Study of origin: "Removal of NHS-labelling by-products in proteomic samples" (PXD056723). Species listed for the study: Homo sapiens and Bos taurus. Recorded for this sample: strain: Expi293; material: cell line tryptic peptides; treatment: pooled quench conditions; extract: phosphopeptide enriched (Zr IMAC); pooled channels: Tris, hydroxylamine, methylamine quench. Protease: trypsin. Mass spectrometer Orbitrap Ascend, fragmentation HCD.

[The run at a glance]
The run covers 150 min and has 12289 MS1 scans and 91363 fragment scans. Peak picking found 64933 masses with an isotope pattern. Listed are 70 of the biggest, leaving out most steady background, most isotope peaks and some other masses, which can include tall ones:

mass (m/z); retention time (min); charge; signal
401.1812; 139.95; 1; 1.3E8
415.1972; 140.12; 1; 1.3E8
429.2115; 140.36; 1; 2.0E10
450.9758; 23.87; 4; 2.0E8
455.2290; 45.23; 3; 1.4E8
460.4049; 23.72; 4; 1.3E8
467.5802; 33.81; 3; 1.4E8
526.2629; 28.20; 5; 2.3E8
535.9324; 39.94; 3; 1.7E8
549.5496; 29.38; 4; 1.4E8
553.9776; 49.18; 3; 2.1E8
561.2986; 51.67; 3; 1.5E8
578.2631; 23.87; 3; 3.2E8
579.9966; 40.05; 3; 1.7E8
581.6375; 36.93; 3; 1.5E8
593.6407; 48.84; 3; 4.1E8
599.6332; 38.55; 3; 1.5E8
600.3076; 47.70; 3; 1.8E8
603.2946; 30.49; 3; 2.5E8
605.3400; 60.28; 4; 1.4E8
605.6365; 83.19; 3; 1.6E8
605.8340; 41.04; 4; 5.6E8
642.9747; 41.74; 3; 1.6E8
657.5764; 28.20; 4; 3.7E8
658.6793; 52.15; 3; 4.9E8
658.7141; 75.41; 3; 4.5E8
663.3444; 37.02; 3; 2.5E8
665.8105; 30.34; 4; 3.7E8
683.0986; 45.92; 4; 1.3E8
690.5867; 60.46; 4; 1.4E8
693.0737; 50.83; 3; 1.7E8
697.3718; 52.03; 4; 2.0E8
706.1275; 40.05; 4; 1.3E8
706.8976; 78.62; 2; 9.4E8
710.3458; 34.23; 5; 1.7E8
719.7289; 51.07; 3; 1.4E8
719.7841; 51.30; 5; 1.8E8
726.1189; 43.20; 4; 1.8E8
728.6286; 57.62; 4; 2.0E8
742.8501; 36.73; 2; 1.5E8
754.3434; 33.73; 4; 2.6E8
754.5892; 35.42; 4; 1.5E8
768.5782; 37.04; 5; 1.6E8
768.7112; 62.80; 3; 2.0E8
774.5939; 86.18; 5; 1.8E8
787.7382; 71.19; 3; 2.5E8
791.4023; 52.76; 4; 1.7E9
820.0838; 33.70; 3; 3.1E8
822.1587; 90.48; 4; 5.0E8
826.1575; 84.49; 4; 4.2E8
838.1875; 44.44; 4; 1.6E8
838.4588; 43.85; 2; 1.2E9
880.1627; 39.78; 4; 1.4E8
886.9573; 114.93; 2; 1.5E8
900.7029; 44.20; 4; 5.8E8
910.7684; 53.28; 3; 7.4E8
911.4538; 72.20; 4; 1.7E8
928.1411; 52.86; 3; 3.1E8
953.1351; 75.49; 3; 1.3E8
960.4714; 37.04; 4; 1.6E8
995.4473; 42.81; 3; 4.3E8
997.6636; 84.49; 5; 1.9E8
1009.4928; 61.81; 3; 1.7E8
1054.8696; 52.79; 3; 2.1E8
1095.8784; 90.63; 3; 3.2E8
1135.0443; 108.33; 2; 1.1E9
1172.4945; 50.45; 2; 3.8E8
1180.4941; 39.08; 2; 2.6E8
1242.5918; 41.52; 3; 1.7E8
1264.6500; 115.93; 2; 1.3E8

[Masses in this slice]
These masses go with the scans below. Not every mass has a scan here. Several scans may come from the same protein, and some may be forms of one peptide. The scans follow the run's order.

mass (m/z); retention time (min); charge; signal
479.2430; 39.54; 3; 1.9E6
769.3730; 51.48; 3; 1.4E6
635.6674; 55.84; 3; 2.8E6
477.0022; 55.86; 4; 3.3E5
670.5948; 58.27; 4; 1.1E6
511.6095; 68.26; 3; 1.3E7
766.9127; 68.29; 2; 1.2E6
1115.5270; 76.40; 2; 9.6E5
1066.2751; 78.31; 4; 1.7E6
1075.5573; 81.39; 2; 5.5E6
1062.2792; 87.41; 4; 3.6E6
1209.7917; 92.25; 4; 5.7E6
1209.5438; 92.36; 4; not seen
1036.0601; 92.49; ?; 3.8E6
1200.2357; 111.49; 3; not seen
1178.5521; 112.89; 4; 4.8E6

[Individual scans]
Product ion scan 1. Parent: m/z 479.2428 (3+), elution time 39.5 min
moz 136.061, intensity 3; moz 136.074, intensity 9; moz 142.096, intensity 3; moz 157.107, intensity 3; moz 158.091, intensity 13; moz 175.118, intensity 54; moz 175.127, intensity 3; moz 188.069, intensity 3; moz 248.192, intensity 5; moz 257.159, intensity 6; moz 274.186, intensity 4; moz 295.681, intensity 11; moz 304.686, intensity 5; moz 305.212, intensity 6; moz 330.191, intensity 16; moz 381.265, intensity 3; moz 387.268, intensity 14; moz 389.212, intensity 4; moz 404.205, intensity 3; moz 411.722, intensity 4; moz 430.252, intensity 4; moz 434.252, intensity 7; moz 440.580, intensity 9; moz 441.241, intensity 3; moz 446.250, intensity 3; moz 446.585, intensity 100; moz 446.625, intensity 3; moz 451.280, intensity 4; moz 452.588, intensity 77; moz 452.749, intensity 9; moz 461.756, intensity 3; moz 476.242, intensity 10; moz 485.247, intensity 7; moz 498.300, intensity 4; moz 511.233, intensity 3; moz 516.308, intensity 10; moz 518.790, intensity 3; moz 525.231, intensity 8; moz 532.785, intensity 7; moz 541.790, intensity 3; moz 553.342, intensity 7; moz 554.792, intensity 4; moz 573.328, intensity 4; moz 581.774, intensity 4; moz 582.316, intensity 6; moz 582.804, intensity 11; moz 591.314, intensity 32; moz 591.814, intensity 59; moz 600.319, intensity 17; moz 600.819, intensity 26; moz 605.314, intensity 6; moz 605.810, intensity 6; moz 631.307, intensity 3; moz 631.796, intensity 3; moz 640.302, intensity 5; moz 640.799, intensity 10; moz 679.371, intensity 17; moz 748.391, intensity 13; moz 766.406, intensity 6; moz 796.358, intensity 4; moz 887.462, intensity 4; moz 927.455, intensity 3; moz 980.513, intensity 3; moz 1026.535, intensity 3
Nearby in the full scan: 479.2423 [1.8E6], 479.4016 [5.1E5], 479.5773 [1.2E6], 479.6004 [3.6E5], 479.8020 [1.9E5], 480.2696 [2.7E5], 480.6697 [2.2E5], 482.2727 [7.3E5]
Assigned peaks:
  175.118 y1 +R
  274.186 y2 +V
  387.268 y3 +L
  516.308 y4 +E
  679.371 y5 +Y
  434.252 b1 +(+304.21)-E
  295.681 b2++ +R
  525.231 b5++ +S(+79.97)YE
  581.774 b6++ +L
  631.307 b7++ +V
  157.107 y1-H2O
  158.091 y1-NH3
  257.159 y2-NH3
  498.300 y4-H2O
  748.391 y6-H3PO4
  452.749 y7-H3PO4++
  573.328 b2-NH3
  330.191 b3-H3PO4++
  411.722 b4-H3PO4++
  476.242 b5-H3PO4++
  532.785 b6-H3PO4++
  582.316 b7-H3PO4++
  446.585 p-H3PO4+++
  136.074 imm(Y)
  305.212 whole tag
Top candidate: (+304.21)-ERS(+79.97)YELVR
Assignment confidence: 99%
Other candidates: -
Source protein: Lysine-specific demethylase 5B (KDM5B, Q9UGL1)

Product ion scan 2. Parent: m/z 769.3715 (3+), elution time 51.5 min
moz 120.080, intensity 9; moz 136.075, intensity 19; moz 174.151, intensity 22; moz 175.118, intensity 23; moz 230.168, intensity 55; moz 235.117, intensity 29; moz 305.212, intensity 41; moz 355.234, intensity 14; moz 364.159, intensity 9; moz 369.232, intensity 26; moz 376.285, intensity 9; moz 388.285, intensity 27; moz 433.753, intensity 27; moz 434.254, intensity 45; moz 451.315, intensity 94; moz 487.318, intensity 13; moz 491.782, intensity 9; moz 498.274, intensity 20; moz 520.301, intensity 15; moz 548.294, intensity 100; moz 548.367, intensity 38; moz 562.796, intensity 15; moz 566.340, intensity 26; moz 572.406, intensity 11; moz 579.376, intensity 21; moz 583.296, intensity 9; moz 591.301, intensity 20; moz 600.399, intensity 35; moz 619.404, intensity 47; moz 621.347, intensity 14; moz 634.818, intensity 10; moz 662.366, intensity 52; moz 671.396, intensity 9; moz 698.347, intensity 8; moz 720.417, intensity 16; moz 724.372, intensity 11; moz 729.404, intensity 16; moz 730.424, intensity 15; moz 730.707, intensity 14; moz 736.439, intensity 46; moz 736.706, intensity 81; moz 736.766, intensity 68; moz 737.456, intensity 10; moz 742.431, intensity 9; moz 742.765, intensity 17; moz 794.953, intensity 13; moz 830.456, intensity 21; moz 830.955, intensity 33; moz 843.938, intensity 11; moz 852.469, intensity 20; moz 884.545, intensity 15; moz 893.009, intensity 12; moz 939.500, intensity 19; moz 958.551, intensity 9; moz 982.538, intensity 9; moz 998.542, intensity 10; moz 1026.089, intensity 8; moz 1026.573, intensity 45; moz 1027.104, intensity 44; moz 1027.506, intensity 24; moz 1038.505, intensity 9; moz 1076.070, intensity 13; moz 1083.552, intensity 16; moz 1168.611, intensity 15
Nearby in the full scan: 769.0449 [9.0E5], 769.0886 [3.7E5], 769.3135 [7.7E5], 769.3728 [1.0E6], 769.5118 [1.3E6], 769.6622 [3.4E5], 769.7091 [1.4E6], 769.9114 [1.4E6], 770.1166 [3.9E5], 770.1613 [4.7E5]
Assigned peaks:
  451.315 y1 +K(+304.21)
  579.376 y2 +Q
  852.469 y5 +GSE
  939.500 y6 +S
  1083.552 y8 +GS
  487.318 b2-H3PO4
  600.399 b3-H3PO4
  737.456 b4-H3PO4
  369.232 b4-H3PO4++
  433.753 b5-H3PO4++
  498.274 b6-H3PO4++
  562.796 b7-H3PO4++
  591.301 b8-H3PO4++
  634.818 b9-H3PO4++
  305.212 whole tag
  434.254 b5-H3PO4++ isotope
Top candidate: (+304.21)-LS(+79.97)LHEEEGSSGSEQK(+304.21) picked at isotope +1
Assignment confidence: 99%
Other candidates: -
Source protein: Ankyrin-3 (ANK3, Q12955)

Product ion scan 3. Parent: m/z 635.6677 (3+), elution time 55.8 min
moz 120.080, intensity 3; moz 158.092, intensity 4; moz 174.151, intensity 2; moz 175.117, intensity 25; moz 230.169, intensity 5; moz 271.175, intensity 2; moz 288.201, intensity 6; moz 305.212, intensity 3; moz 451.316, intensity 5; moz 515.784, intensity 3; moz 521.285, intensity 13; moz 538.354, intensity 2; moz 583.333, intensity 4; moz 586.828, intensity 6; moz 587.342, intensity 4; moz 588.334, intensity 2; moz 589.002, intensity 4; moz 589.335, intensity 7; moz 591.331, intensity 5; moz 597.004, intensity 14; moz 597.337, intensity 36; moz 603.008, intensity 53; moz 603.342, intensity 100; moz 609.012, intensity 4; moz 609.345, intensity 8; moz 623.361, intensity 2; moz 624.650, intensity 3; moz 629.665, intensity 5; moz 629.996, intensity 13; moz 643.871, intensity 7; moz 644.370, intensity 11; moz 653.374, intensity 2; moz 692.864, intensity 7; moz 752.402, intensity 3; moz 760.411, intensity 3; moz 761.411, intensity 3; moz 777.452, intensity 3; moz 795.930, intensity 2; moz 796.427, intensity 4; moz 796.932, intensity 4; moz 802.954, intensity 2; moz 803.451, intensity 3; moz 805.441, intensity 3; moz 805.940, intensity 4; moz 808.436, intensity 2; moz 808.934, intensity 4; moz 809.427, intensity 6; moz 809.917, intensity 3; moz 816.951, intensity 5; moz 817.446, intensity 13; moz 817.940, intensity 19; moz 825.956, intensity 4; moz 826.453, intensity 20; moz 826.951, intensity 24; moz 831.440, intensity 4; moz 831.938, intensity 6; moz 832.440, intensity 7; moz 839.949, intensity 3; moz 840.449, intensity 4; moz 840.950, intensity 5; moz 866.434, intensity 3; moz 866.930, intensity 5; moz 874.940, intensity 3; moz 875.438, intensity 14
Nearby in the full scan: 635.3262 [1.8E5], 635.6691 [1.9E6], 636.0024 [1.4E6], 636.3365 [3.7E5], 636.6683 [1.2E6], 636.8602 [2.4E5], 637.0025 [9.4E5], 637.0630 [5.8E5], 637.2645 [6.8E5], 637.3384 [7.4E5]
Assigned peaks:
  175.117 y1 +R
  288.201 y2 +L
  777.452 y7
  692.864 y11++
  521.285 b2 +(+304.21)-TD
  158.092 y1-NH3
  271.175 y2-NH3
  643.871 y11-H3PO4++
  515.784 b6-H3PO4++
  760.411 b11-H3PO4++
  816.951 b12-H3PO4++
  603.008 p-H3PO4+++
  629.665 p-H2O+++
  629.996 p-NH3+++
  120.080 imm(F)
  305.212 whole tag
  603.342 p-H3PO4+++ isotope
  644.370 y11-H3PO4++ isotope
Top candidate: (+304.21)-TDRRQS(+79.97)FASLALR
Assignment confidence: 90%
Other candidates: -
Source protein: Ankyrin-3 (ANK3, Q12955)

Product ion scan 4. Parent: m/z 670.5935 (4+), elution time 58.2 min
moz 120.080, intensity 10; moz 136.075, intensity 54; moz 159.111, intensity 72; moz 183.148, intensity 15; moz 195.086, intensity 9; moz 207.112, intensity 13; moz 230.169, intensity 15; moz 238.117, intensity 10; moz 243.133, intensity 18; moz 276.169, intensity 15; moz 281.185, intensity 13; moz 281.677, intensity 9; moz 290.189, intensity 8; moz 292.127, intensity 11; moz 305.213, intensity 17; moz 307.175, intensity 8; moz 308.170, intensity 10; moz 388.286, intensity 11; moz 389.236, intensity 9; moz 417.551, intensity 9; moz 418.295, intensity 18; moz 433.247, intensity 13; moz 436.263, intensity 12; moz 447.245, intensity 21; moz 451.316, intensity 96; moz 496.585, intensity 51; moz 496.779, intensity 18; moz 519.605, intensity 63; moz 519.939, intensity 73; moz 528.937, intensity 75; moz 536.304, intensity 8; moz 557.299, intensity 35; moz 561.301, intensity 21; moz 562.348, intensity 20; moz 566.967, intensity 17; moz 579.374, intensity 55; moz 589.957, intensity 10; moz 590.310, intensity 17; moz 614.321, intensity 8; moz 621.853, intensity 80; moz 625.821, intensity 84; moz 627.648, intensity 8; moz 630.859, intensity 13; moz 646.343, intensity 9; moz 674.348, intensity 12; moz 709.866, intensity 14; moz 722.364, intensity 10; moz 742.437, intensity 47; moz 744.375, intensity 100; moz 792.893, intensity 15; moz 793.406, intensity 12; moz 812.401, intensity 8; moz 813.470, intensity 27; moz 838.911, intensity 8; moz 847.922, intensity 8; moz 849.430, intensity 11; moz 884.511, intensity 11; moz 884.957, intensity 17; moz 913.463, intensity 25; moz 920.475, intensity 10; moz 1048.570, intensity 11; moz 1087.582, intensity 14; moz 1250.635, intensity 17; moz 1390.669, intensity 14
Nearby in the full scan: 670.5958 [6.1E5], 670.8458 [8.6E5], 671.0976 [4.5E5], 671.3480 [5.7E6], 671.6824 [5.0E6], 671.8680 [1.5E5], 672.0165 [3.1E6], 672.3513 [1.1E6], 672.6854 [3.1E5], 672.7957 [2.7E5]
Assigned peaks:
  451.316 y1 +K(+304.21)
  579.374 y2 +Q
  290.189 y2++
  742.437 y3 +Y
  813.470 y4 +A
  884.511 y5 +A
  418.295 b1 +(+304.21)-I
  447.245 b6++
  496.779 b7++ +V
  561.301 b8++ +E
  1250.635 b9 +E
  625.821 b9++
  417.551 b9+++
  674.348 b10++ +P
  709.866 b11++ +A
  562.348 y2-NH3
  281.677 y2-NH3++
  744.375 b12-H3PO4++
  884.957 b15-H3PO4++
  920.475 b16-H3PO4++
  195.086 HG internal
  292.127 YQ internal
  136.075 imm(Y)
  305.213 whole tag
Top candidate: (+304.21)-IHGSGHVEEPAS(+79.97)PLAAYQK(+304.21)
Assignment confidence: 99%
Other candidates: -
Source protein: Ankyrin-3 (ANK3, Q12955)

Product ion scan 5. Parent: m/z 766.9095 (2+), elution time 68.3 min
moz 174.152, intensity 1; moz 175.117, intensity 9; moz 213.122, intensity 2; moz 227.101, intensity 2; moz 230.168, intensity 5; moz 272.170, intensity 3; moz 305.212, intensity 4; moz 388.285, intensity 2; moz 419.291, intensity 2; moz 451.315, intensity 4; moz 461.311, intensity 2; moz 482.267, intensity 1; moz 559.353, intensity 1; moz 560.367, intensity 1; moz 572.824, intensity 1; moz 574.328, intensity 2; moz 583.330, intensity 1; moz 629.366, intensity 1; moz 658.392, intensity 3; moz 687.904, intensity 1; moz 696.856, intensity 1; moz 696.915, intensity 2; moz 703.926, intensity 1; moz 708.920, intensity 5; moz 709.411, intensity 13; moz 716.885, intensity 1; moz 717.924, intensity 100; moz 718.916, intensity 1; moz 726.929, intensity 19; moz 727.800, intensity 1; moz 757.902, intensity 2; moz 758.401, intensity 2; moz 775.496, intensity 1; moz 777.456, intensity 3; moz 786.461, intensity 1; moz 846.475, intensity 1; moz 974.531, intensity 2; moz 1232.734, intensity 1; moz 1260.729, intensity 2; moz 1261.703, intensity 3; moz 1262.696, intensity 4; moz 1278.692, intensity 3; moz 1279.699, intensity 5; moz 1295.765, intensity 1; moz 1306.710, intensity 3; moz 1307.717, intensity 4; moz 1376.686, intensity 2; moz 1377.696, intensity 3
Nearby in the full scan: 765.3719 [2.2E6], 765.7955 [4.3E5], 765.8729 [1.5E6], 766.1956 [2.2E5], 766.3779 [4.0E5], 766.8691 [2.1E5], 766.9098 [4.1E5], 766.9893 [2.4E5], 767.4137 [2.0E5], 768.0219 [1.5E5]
Assigned peaks:
  175.117 y1 +R
  559.353 y5
  777.456 y7 +FA
  461.311 b1 +(+304.21)-R
  846.475 y8-H3PO4
  974.531 y9-H3PO4
  658.392 b3-H3PO4
  482.267 b6-H3PO4++
  574.328 b8-H3PO4++
  1260.729 b9-H3PO4
  717.924 p-H3PO4++
  757.902 p-H2O++
  758.401 p-NH3++
  305.212 whole tag
Top candidate: (+304.21)-RQS(+79.97)FASLALR
Assignment confidence: 98%
Other candidates: -
Source protein: Ankyrin-3 (ANK3, Q12955)

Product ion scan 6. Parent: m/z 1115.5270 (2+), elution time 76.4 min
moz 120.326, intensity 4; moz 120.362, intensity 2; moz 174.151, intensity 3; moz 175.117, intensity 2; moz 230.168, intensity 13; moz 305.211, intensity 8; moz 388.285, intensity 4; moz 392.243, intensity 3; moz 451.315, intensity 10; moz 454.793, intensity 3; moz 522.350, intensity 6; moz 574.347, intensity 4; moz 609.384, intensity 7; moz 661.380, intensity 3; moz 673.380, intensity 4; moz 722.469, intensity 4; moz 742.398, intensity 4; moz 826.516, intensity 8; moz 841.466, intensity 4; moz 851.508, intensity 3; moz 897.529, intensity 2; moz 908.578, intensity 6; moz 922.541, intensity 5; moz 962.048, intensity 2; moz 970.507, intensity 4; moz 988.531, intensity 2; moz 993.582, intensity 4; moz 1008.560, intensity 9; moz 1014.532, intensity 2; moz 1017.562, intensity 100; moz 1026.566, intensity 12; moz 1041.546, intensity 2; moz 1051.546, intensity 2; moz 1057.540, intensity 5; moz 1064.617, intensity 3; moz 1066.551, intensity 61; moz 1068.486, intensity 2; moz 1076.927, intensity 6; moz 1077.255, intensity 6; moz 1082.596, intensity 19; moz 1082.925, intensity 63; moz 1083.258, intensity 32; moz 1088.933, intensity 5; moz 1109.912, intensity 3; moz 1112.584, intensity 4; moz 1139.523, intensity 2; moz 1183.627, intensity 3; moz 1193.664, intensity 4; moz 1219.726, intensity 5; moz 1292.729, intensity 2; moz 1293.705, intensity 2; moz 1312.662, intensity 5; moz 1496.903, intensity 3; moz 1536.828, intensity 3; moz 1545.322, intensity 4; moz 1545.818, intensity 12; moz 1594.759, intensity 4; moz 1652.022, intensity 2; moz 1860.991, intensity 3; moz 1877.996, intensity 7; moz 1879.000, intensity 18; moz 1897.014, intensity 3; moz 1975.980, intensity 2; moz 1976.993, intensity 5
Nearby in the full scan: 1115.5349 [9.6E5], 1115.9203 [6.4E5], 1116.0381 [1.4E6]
Assigned peaks:
  451.315 y1 +K(+304.21)
  522.350 y2 +A
  609.384 y3 +S
  722.469 y4 +L
  851.508 y5 +E
  922.541 y6 +A
  993.582 y7 +A
  1064.617 y8 +A
  1193.664 y9 +E
  1292.729 y10 +V
  897.529 y12-H3PO4++
  962.048 y13-H3PO4++
  673.380 b3-H3PO4
  1068.486 b6-H3PO4
  1139.523 b7-H3PO4
  1066.551 p-H3PO4++
  305.211 whole tag
Top candidate: (+42.01)-S(+79.97)EK(+304.21)S(+79.97)VEAAAELSAK(+304.21)
Assignment confidence: 90%
Other candidates: -
Source protein: Parathymosin (PTMS, P20962)

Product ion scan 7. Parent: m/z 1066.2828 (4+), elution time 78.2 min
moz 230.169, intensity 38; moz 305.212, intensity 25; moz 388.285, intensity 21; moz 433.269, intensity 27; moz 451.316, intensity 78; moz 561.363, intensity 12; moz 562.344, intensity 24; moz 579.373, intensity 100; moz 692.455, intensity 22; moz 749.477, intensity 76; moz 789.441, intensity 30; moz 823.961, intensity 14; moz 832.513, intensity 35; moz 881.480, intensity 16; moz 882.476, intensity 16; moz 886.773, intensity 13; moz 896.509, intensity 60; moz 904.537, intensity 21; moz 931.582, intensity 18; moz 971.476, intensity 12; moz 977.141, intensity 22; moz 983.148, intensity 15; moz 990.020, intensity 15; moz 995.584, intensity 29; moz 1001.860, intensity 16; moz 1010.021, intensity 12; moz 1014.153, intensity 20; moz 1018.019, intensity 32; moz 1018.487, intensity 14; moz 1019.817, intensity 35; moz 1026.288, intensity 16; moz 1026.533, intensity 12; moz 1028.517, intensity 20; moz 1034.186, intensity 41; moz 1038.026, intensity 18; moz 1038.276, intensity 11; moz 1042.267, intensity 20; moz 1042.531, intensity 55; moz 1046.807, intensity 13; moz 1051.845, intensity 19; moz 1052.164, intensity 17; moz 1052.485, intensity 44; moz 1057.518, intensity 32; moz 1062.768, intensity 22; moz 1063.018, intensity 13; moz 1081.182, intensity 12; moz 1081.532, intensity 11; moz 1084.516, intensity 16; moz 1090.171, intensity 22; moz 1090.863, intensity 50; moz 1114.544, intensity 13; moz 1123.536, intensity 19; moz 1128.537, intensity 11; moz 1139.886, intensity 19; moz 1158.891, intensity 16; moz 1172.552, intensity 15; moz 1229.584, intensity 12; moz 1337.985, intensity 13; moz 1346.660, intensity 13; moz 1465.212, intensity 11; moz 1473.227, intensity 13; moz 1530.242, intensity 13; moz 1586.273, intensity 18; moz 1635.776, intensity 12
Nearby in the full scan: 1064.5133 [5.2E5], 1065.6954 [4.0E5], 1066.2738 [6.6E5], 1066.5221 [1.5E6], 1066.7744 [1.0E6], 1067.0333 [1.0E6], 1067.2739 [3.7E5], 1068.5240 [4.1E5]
Assigned peaks:
  451.316 y1 +K(+304.21)
  579.373 y2 +Q
  692.455 y3 +I
  749.477 y4 +G
  896.509 y5 +M(+15.99)
  995.584 y6 +V
  433.269 b1 +(+304.21)-Q
  789.441 b4 +LQD
  561.363 y2-H2O
  562.344 y2-NH3
  832.513 y5-CH4SO
  931.582 y6-CH4SO
  823.961 b9-H3PO4++
  881.480 b10-H3PO4++
  1010.021 b12-H3PO4++
  305.212 whole tag
Top candidate: (+304.21)-QLQDK(+304.21)LNES(+79.97)DEQHQENEGTNQLVM(+15.99)GIQK(+304.21)
Assignment confidence: 90%
Other candidates: -
Source protein: Transcription initiation factor TFIID subunit 7 (TAF7, Q15545)

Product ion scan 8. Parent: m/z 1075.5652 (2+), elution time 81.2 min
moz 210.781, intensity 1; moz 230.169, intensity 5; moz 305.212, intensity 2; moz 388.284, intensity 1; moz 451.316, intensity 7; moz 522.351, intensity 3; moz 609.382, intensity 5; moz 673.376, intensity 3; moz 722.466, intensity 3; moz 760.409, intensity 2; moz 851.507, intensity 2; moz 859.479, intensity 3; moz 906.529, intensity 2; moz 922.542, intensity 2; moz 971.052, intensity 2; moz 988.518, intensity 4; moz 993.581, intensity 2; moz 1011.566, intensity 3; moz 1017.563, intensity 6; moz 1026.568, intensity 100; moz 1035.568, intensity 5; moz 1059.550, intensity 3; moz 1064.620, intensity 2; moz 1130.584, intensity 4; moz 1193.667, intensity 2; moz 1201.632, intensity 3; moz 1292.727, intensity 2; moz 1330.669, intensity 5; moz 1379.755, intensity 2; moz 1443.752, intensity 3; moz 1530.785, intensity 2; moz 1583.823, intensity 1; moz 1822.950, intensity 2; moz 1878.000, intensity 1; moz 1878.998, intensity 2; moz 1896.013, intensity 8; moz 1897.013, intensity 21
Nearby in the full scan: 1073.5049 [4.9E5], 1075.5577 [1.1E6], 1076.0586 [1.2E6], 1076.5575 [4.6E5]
Compared with scan 6, this peptide measures about 79.92 Da lighter. Recurring here: that scan's y3, y4, y5, y6, y7, y8, y9 and y10.
Assigned peaks:
  451.316 y1 +K(+304.21)
  522.351 y2 +A
  609.382 y3 +S
  722.466 y4 +L
  851.507 y5 +E
  922.542 y6 +A
  993.581 y7 +A
  1064.620 y8 +A
  1193.667 y9 +E
  1292.727 y10 +V
  1379.755 y11 +S
  906.529 y12++ +K(+304.21)
  971.052 y13++ +E
  673.376 b3-H3PO4
  760.409 b4-H3PO4
  859.479 b5-H3PO4
  988.518 b6-H3PO4
  1059.550 b7-H3PO4
  1130.584 b8-H3PO4
  1201.632 b9-H3PO4
  1330.669 b10-H3PO4
  1443.752 b11-H3PO4
  1530.785 b12-H3PO4
  1026.568 p-H3PO4++
  305.212 whole tag
Top candidate: (+42.01)-S(+79.97)EK(+304.21)SVEAAAELSAK(+304.21)
Assignment confidence: 99%
Other candidates: -
Source protein: Parathymosin (PTMS, P20962)

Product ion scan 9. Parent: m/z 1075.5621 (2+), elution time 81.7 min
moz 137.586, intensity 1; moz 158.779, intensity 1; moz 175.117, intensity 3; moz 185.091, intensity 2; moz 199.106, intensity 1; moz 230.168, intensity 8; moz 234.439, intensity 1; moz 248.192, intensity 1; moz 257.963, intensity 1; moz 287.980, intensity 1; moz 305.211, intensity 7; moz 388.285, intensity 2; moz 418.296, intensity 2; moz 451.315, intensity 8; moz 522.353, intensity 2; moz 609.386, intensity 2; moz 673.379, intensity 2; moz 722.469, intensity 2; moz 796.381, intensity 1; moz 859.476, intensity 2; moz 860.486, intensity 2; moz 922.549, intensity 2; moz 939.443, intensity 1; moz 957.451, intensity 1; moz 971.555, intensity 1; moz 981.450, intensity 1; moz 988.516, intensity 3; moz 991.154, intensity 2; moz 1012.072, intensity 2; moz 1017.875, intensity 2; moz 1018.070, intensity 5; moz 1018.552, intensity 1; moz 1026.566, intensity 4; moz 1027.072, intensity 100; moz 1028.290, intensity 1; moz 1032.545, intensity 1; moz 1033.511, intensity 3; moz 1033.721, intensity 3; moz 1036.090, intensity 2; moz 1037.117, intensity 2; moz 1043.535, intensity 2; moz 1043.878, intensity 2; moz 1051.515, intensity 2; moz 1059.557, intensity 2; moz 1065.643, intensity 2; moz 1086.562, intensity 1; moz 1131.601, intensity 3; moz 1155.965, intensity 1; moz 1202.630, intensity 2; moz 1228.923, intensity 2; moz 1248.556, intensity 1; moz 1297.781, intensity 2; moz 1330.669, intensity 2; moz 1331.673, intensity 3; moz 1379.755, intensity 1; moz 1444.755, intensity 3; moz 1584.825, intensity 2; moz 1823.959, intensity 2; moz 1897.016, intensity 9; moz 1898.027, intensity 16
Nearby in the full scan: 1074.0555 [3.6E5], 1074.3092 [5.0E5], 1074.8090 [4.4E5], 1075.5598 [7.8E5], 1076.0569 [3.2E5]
The same precursor as scan 8 and at about the same time. Recurring here: scan 8's y1, y2, y3, y4, y6 and y11.
Assigned peaks:
  451.315 y1 +K(+304.21)
  522.353 y2 +A
  609.386 y3 +S
  722.469 y4 +L
  922.549 y6 +AE
  1379.755 y11
  957.451 b5
  673.379 b3-H3PO4
  859.476 b5-H3PO4
  939.443 b5-H2O
  988.516 b6-H3PO4
  1059.557 b7-H3PO4
  1330.669 b10-H3PO4
  1026.566 p-H3PO4++
  305.211 whole tag
  860.486 b5-H3PO4 isotope
Top candidate: (+42.01)-S(+79.97)EK(+304.21)SVEAAAELSAK(+304.21)
Assignment confidence: 90%
Other candidates: -
Source protein: Parathymosin (PTMS, P20962)

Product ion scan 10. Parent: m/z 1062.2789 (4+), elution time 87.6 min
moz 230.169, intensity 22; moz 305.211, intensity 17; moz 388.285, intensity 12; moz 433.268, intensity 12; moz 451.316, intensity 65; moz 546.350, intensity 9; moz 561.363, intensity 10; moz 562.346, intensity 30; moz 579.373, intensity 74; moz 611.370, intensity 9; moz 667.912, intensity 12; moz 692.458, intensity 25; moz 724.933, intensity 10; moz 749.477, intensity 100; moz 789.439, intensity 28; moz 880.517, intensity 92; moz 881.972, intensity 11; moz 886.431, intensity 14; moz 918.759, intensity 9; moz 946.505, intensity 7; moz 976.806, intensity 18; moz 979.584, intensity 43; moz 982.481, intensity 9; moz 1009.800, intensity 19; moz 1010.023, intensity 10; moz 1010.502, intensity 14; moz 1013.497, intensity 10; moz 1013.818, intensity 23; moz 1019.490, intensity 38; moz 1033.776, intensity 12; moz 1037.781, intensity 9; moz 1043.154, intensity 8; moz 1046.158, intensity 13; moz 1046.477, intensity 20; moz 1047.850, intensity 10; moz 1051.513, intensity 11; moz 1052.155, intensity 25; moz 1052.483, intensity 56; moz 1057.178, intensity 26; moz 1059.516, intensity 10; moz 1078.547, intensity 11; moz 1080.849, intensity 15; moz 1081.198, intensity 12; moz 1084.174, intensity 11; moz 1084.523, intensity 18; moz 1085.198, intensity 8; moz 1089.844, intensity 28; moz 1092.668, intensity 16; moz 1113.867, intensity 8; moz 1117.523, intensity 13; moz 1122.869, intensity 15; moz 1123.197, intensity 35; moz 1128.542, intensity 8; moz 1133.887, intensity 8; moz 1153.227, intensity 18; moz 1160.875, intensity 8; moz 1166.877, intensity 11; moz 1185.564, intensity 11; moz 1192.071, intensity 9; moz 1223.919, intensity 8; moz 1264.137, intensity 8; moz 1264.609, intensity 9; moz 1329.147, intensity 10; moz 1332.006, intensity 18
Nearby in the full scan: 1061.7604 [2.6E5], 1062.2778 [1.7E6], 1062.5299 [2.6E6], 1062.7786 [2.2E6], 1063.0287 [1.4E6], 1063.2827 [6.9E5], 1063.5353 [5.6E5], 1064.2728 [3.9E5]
Against scan 7, this peptide measures about 16.02 Da lighter. The peaks in common include that scan's b1, b4, y1, y2, y3 and y4. Shifted by that mass: that scan's y6 to 979.584.
Assigned peaks:
  451.316 y1 +K(+304.21)
  579.373 y2 +Q
  692.458 y3 +I
  749.477 y4 +G
  880.517 y5 +M
  979.584 y6 +V
  1092.668 y7 +L
  1153.227 y24+++
  433.268 b1 +(+304.21)-Q
  546.350 b2 +L
  789.439 b4 +QD
  611.370 b5++ +K(+304.21)
  667.912 b6++ +L
  724.933 b7++ +N
  918.759 b17+++
  1052.155 b21+++
  1089.844 b22+++ +L
  1122.869 b23+++ +V
  561.363 y2-H2O
  562.346 y2-NH3
  1010.023 b12-H3PO4++
  1078.547 b13-H3PO4++
  1264.137 b16-H3PO4++
  1037.781 p-H3PO4++++
  305.211 whole tag
  1052.483 b21+++ isotope
  1123.197 b23+++ isotope
Top candidate: (+304.21)-QLQDK(+304.21)LNES(+79.97)DEQHQENEGTNQLVMGIQK(+304.21)
Assignment confidence: 98%
Other candidates: -
Source protein: Transcription initiation factor TFIID subunit 7 (TAF7, Q15545)

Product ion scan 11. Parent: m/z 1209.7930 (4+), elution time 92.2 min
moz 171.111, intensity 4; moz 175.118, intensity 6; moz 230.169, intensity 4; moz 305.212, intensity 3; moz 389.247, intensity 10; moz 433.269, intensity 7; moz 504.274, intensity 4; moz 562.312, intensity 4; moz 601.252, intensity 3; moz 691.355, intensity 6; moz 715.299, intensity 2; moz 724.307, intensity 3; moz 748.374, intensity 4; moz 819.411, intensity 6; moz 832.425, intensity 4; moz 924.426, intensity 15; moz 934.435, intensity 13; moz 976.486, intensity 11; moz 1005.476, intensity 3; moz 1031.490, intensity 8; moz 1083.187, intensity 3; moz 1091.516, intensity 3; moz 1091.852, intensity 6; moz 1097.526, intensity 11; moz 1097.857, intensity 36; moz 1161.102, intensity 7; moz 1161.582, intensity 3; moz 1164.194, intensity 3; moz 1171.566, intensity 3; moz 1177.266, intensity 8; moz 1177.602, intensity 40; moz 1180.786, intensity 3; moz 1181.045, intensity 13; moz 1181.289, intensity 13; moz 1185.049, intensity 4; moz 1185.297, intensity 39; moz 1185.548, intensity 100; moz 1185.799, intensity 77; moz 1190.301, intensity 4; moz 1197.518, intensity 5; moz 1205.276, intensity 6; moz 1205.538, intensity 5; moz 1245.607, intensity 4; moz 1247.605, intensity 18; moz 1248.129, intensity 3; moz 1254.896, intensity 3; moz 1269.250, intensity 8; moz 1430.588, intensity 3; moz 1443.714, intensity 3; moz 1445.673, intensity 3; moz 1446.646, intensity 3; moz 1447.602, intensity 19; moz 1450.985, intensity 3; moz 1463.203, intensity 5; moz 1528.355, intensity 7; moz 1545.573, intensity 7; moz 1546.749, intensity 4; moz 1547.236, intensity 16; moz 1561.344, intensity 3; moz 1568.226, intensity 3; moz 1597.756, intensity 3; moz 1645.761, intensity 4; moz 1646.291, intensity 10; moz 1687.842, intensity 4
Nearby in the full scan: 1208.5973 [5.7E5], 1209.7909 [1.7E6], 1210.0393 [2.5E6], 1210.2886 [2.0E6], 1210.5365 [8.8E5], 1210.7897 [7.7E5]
Assigned peaks:
  175.118 y1 +R
  389.247 y3 +LT
  504.274 y4 +D
  976.486 y8
  1091.516 y9 +D
  1247.605 y11 +GV
  924.426 y16++
  1546.749 y25++
  1031.490 y25+++
  1097.526 y27+++ +PT
  433.269 b1 +(+304.21)-Q
  562.312 b2 +E
  691.355 b3 +E
  748.374 b4 +G
  819.411 b5 +A
  934.435 b6 +D
  1005.476 b7 +A
  1545.573 b11
  1447.602 b11-H3PO4
  1445.673 b22-H3PO4++
  1185.049 p-H3PO4++++
  1205.276 p-NH3++++
  305.212 whole tag
  1097.857 y27+++ isotope
  1185.297 p-H3PO4++++ isotope
  1185.548 p-H3PO4++++ 2nd isotope
  1185.799 p-H3PO4++++ 3rd isotope
Top candidate: (+304.21)-QEEGADAS(+79.97)EEDPTPAGEEDVK(+304.21)DAREEDGVDTIEEDLTR picked at isotope +1
Assignment confidence: 90%
Other candidates: -
Source protein: Glutamate-rich protein 1 (ERICH1, Q86X53)

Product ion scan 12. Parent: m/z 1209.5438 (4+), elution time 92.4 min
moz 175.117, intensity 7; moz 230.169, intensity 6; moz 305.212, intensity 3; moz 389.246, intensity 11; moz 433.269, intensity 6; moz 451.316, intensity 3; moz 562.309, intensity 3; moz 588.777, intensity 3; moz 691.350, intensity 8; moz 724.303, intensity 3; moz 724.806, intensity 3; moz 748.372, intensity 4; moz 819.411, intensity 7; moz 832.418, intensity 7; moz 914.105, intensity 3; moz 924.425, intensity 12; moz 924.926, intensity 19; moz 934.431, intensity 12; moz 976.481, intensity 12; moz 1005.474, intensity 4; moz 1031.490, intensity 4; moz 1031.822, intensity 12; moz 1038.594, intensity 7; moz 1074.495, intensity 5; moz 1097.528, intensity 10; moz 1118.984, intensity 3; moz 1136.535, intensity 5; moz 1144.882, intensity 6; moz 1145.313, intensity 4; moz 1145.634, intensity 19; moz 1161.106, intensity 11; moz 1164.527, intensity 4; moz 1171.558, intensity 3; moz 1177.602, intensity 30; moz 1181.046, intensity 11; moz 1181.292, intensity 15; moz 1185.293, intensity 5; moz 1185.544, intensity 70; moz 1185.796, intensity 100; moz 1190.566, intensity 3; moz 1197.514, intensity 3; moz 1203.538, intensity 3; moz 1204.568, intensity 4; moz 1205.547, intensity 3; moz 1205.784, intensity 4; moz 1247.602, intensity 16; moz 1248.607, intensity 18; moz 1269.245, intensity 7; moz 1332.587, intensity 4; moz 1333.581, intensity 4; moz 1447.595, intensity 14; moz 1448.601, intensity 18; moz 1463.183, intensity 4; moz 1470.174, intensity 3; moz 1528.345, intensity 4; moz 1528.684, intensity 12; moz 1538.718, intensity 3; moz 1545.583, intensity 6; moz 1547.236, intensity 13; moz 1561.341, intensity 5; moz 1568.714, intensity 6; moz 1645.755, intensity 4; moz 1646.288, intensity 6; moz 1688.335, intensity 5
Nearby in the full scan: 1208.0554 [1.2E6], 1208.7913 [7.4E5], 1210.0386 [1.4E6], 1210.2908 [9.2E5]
Assigned peaks:
  175.117 y1 +R
  389.246 y3 +LT
  976.481 y8
  1190.566 y10 +VD
  1247.602 y11 +G
  924.425 y16++
  1031.490 y25+++
  1097.528 y27+++ +PT
  433.269 b1 +(+304.21)-Q
  562.309 b2 +E
  691.350 b3 +E
  748.372 b4 +G
  819.411 b5 +A
  934.431 b6 +D
  1005.474 b7 +A
  1545.583 b11
  1074.495 b8-H3PO4
  1203.538 b9-H3PO4
  1332.587 b10-H3PO4
  1447.595 b11-H3PO4
  305.212 whole tag
  924.926 y16++ isotope
  1031.822 y25+++ isotope
  1248.607 y11 isotope
  1333.581 b10-H3PO4 isotope
  1448.601 b11-H3PO4 isotope
Top candidate: (+304.21)-QEEGADAS(+79.97)EEDPTPAGEEDVK(+304.21)DAREEDGVDTIEEDLTR
Assignment confidence: 90%
Other candidates: -
Source protein: Glutamate-rich protein 1 (ERICH1, Q86X53)

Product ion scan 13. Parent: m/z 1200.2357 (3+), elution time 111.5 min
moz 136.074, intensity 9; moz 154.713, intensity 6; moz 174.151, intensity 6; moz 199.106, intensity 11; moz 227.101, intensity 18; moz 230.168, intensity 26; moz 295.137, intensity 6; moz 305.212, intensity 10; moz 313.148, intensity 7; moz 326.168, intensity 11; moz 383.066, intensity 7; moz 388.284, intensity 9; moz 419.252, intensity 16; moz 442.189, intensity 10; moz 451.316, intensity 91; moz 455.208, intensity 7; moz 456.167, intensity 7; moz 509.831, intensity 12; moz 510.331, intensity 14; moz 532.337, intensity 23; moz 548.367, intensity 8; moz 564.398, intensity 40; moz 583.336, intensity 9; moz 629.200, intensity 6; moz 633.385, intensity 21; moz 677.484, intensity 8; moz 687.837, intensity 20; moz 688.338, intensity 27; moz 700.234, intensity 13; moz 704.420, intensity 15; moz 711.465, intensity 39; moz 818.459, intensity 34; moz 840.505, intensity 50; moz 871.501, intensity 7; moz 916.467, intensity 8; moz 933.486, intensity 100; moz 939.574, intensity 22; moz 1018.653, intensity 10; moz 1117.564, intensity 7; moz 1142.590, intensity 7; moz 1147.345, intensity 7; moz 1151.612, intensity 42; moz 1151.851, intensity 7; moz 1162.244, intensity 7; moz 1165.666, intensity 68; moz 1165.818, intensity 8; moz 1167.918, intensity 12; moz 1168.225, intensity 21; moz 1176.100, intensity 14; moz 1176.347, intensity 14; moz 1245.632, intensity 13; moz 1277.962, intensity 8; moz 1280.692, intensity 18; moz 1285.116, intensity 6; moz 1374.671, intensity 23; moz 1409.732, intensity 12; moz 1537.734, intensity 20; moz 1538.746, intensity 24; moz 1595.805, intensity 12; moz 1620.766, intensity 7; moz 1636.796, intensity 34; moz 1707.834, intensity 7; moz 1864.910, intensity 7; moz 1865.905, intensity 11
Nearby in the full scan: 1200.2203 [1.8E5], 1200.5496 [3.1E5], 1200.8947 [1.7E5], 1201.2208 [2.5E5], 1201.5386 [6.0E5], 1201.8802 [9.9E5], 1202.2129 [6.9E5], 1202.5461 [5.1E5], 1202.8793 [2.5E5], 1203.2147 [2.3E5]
Assigned peaks:
  451.316 y1 +K(+304.21)
  564.398 y2 +L
  711.465 y3 +F
  840.505 y4 +E
  939.574 y5 +V
  1165.666 y7 +PE
  583.336 y7++
  1280.692 y8 +D
  1409.732 y9 +E
  1595.805 y11 +GE
  419.252 b1 +(+304.21)-N
  532.337 b2 +L
  633.385 b3 +T
  704.420 b4 +A
  818.459 b5 +N
  933.486 b6 +D
  1117.564 b8 +PS
  1245.632 b9 +Q
  1374.671 b10 +E
  1537.734 b11 +Y
  1636.796 b12 +V
  1707.834 b13 +A
  1864.910 y14-H3PO4
  916.467 b6-NH3
  199.106 PE-CO internal
  227.101 PE internal
  295.137 PSQ-H2O internal
  313.148 PSQ internal
  326.168 PEV internal
  442.189 PSQE internal
  455.208 PEVE internal
  136.074 imm(Y)
  305.212 whole tag
  1538.746 b11 isotope
  1865.905 y14-H3PO4 isotope
Top candidate: (+304.21)-NLTANDPSQEYVAS(+79.97)EGEEDPEVEFLK(+304.21)
Assignment confidence: 99%
Other candidates: -
Source protein: Corepressor interacting with RBPJ 1 (CIR1, Q86X95)

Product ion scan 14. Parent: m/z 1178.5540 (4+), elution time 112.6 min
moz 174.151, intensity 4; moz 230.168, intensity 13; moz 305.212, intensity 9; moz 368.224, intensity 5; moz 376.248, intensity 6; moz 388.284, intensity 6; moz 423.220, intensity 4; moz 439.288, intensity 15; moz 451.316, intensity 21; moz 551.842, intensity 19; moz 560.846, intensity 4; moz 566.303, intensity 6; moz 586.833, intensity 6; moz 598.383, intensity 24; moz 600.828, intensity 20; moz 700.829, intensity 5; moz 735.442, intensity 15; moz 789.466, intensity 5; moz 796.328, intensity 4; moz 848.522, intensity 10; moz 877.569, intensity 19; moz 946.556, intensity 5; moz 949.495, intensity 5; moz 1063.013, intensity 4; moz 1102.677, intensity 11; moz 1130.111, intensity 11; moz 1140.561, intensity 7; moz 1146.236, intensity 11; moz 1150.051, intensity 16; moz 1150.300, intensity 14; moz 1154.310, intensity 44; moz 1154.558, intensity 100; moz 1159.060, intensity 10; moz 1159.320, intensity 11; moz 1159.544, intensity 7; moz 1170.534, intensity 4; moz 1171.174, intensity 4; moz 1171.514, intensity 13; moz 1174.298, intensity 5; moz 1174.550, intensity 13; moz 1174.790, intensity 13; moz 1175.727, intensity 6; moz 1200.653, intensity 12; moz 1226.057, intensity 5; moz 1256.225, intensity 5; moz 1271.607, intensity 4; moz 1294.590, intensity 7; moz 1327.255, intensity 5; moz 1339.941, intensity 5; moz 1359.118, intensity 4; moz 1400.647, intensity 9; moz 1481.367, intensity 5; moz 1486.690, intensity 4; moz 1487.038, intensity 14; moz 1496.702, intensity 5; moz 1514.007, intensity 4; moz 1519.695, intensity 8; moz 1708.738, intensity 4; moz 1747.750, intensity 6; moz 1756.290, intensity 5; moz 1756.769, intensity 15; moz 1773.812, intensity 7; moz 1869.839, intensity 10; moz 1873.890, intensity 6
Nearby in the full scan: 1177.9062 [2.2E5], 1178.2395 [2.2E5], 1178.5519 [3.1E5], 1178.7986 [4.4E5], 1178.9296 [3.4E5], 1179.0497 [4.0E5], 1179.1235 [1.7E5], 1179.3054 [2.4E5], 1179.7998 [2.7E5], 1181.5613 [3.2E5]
Assigned peaks: nothing assigned
Top candidate: unassigned

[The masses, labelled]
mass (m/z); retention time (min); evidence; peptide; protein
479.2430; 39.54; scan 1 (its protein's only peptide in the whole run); (+304.21)-ERS(+79.97)YELVR; KDM5B (rests on one peptide)
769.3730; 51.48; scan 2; (+304.21)-LS(+79.97)LHEEEGSSGSEQK(+304.21) picked at isotope +1; ANK3
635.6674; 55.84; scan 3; (+304.21)-TDRRQS(+79.97)FASLALR; ANK3
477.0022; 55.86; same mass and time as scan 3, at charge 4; (+304.21)-TDRRQS(+79.97)FASLALR; ANK3
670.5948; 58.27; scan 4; (+304.21)-IHGSGHVEEPAS(+79.97)PLAAYQK(+304.21); ANK3
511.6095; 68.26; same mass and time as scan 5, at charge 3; (+304.21)-RQS(+79.97)FASLALR; ANK3
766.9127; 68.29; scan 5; (+304.21)-RQS(+79.97)FASLALR; ANK3
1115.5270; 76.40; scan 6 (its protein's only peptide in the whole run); (+42.01)-S(+79.97)EK(+304.21)S(+79.97)VEAAAELSAK(+304.21); PTMS (rests on one peptide)
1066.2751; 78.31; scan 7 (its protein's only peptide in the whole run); (+304.21)-QLQDK(+304.21)LNES(+79.97)DEQHQENEGTNQLVM(+15.99)GIQK(+304.21); TAF7 (rests on one peptide)
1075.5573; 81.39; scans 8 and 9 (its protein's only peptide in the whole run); (+42.01)-S(+79.97)EK(+304.21)SVEAAAELSAK(+304.21); PTMS (rests on one peptide)
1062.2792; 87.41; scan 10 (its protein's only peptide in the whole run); (+304.21)-QLQDK(+304.21)LNES(+79.97)DEQHQENEGTNQLVMGIQK(+304.21); TAF7 (rests on one peptide)
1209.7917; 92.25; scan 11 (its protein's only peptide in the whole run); (+304.21)-QEEGADAS(+79.97)EEDPTPAGEEDVK(+304.21)DAREEDGVDTIEEDLTR picked at isotope +1; ERICH1 (rests on one peptide)
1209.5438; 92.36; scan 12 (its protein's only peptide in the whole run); (+304.21)-QEEGADAS(+79.97)EEDPTPAGEEDVK(+304.21)DAREEDGVDTIEEDLTR; ERICH1 (rests on one peptide)
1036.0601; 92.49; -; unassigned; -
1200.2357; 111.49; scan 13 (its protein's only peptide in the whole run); (+304.21)-NLTANDPSQEYVAS(+79.97)EGEEDPEVEFLK(+304.21); CIR1 (rests on one peptide)
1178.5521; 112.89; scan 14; unassigned; -

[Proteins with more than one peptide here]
- Scans 2, 3, 4 and 5: 4 peptides of Ankyrin-3 (ANK3, Q12955). These scans cover residues 1454-1466, 4287-4305 and 4341-4355 of its 4377 residues.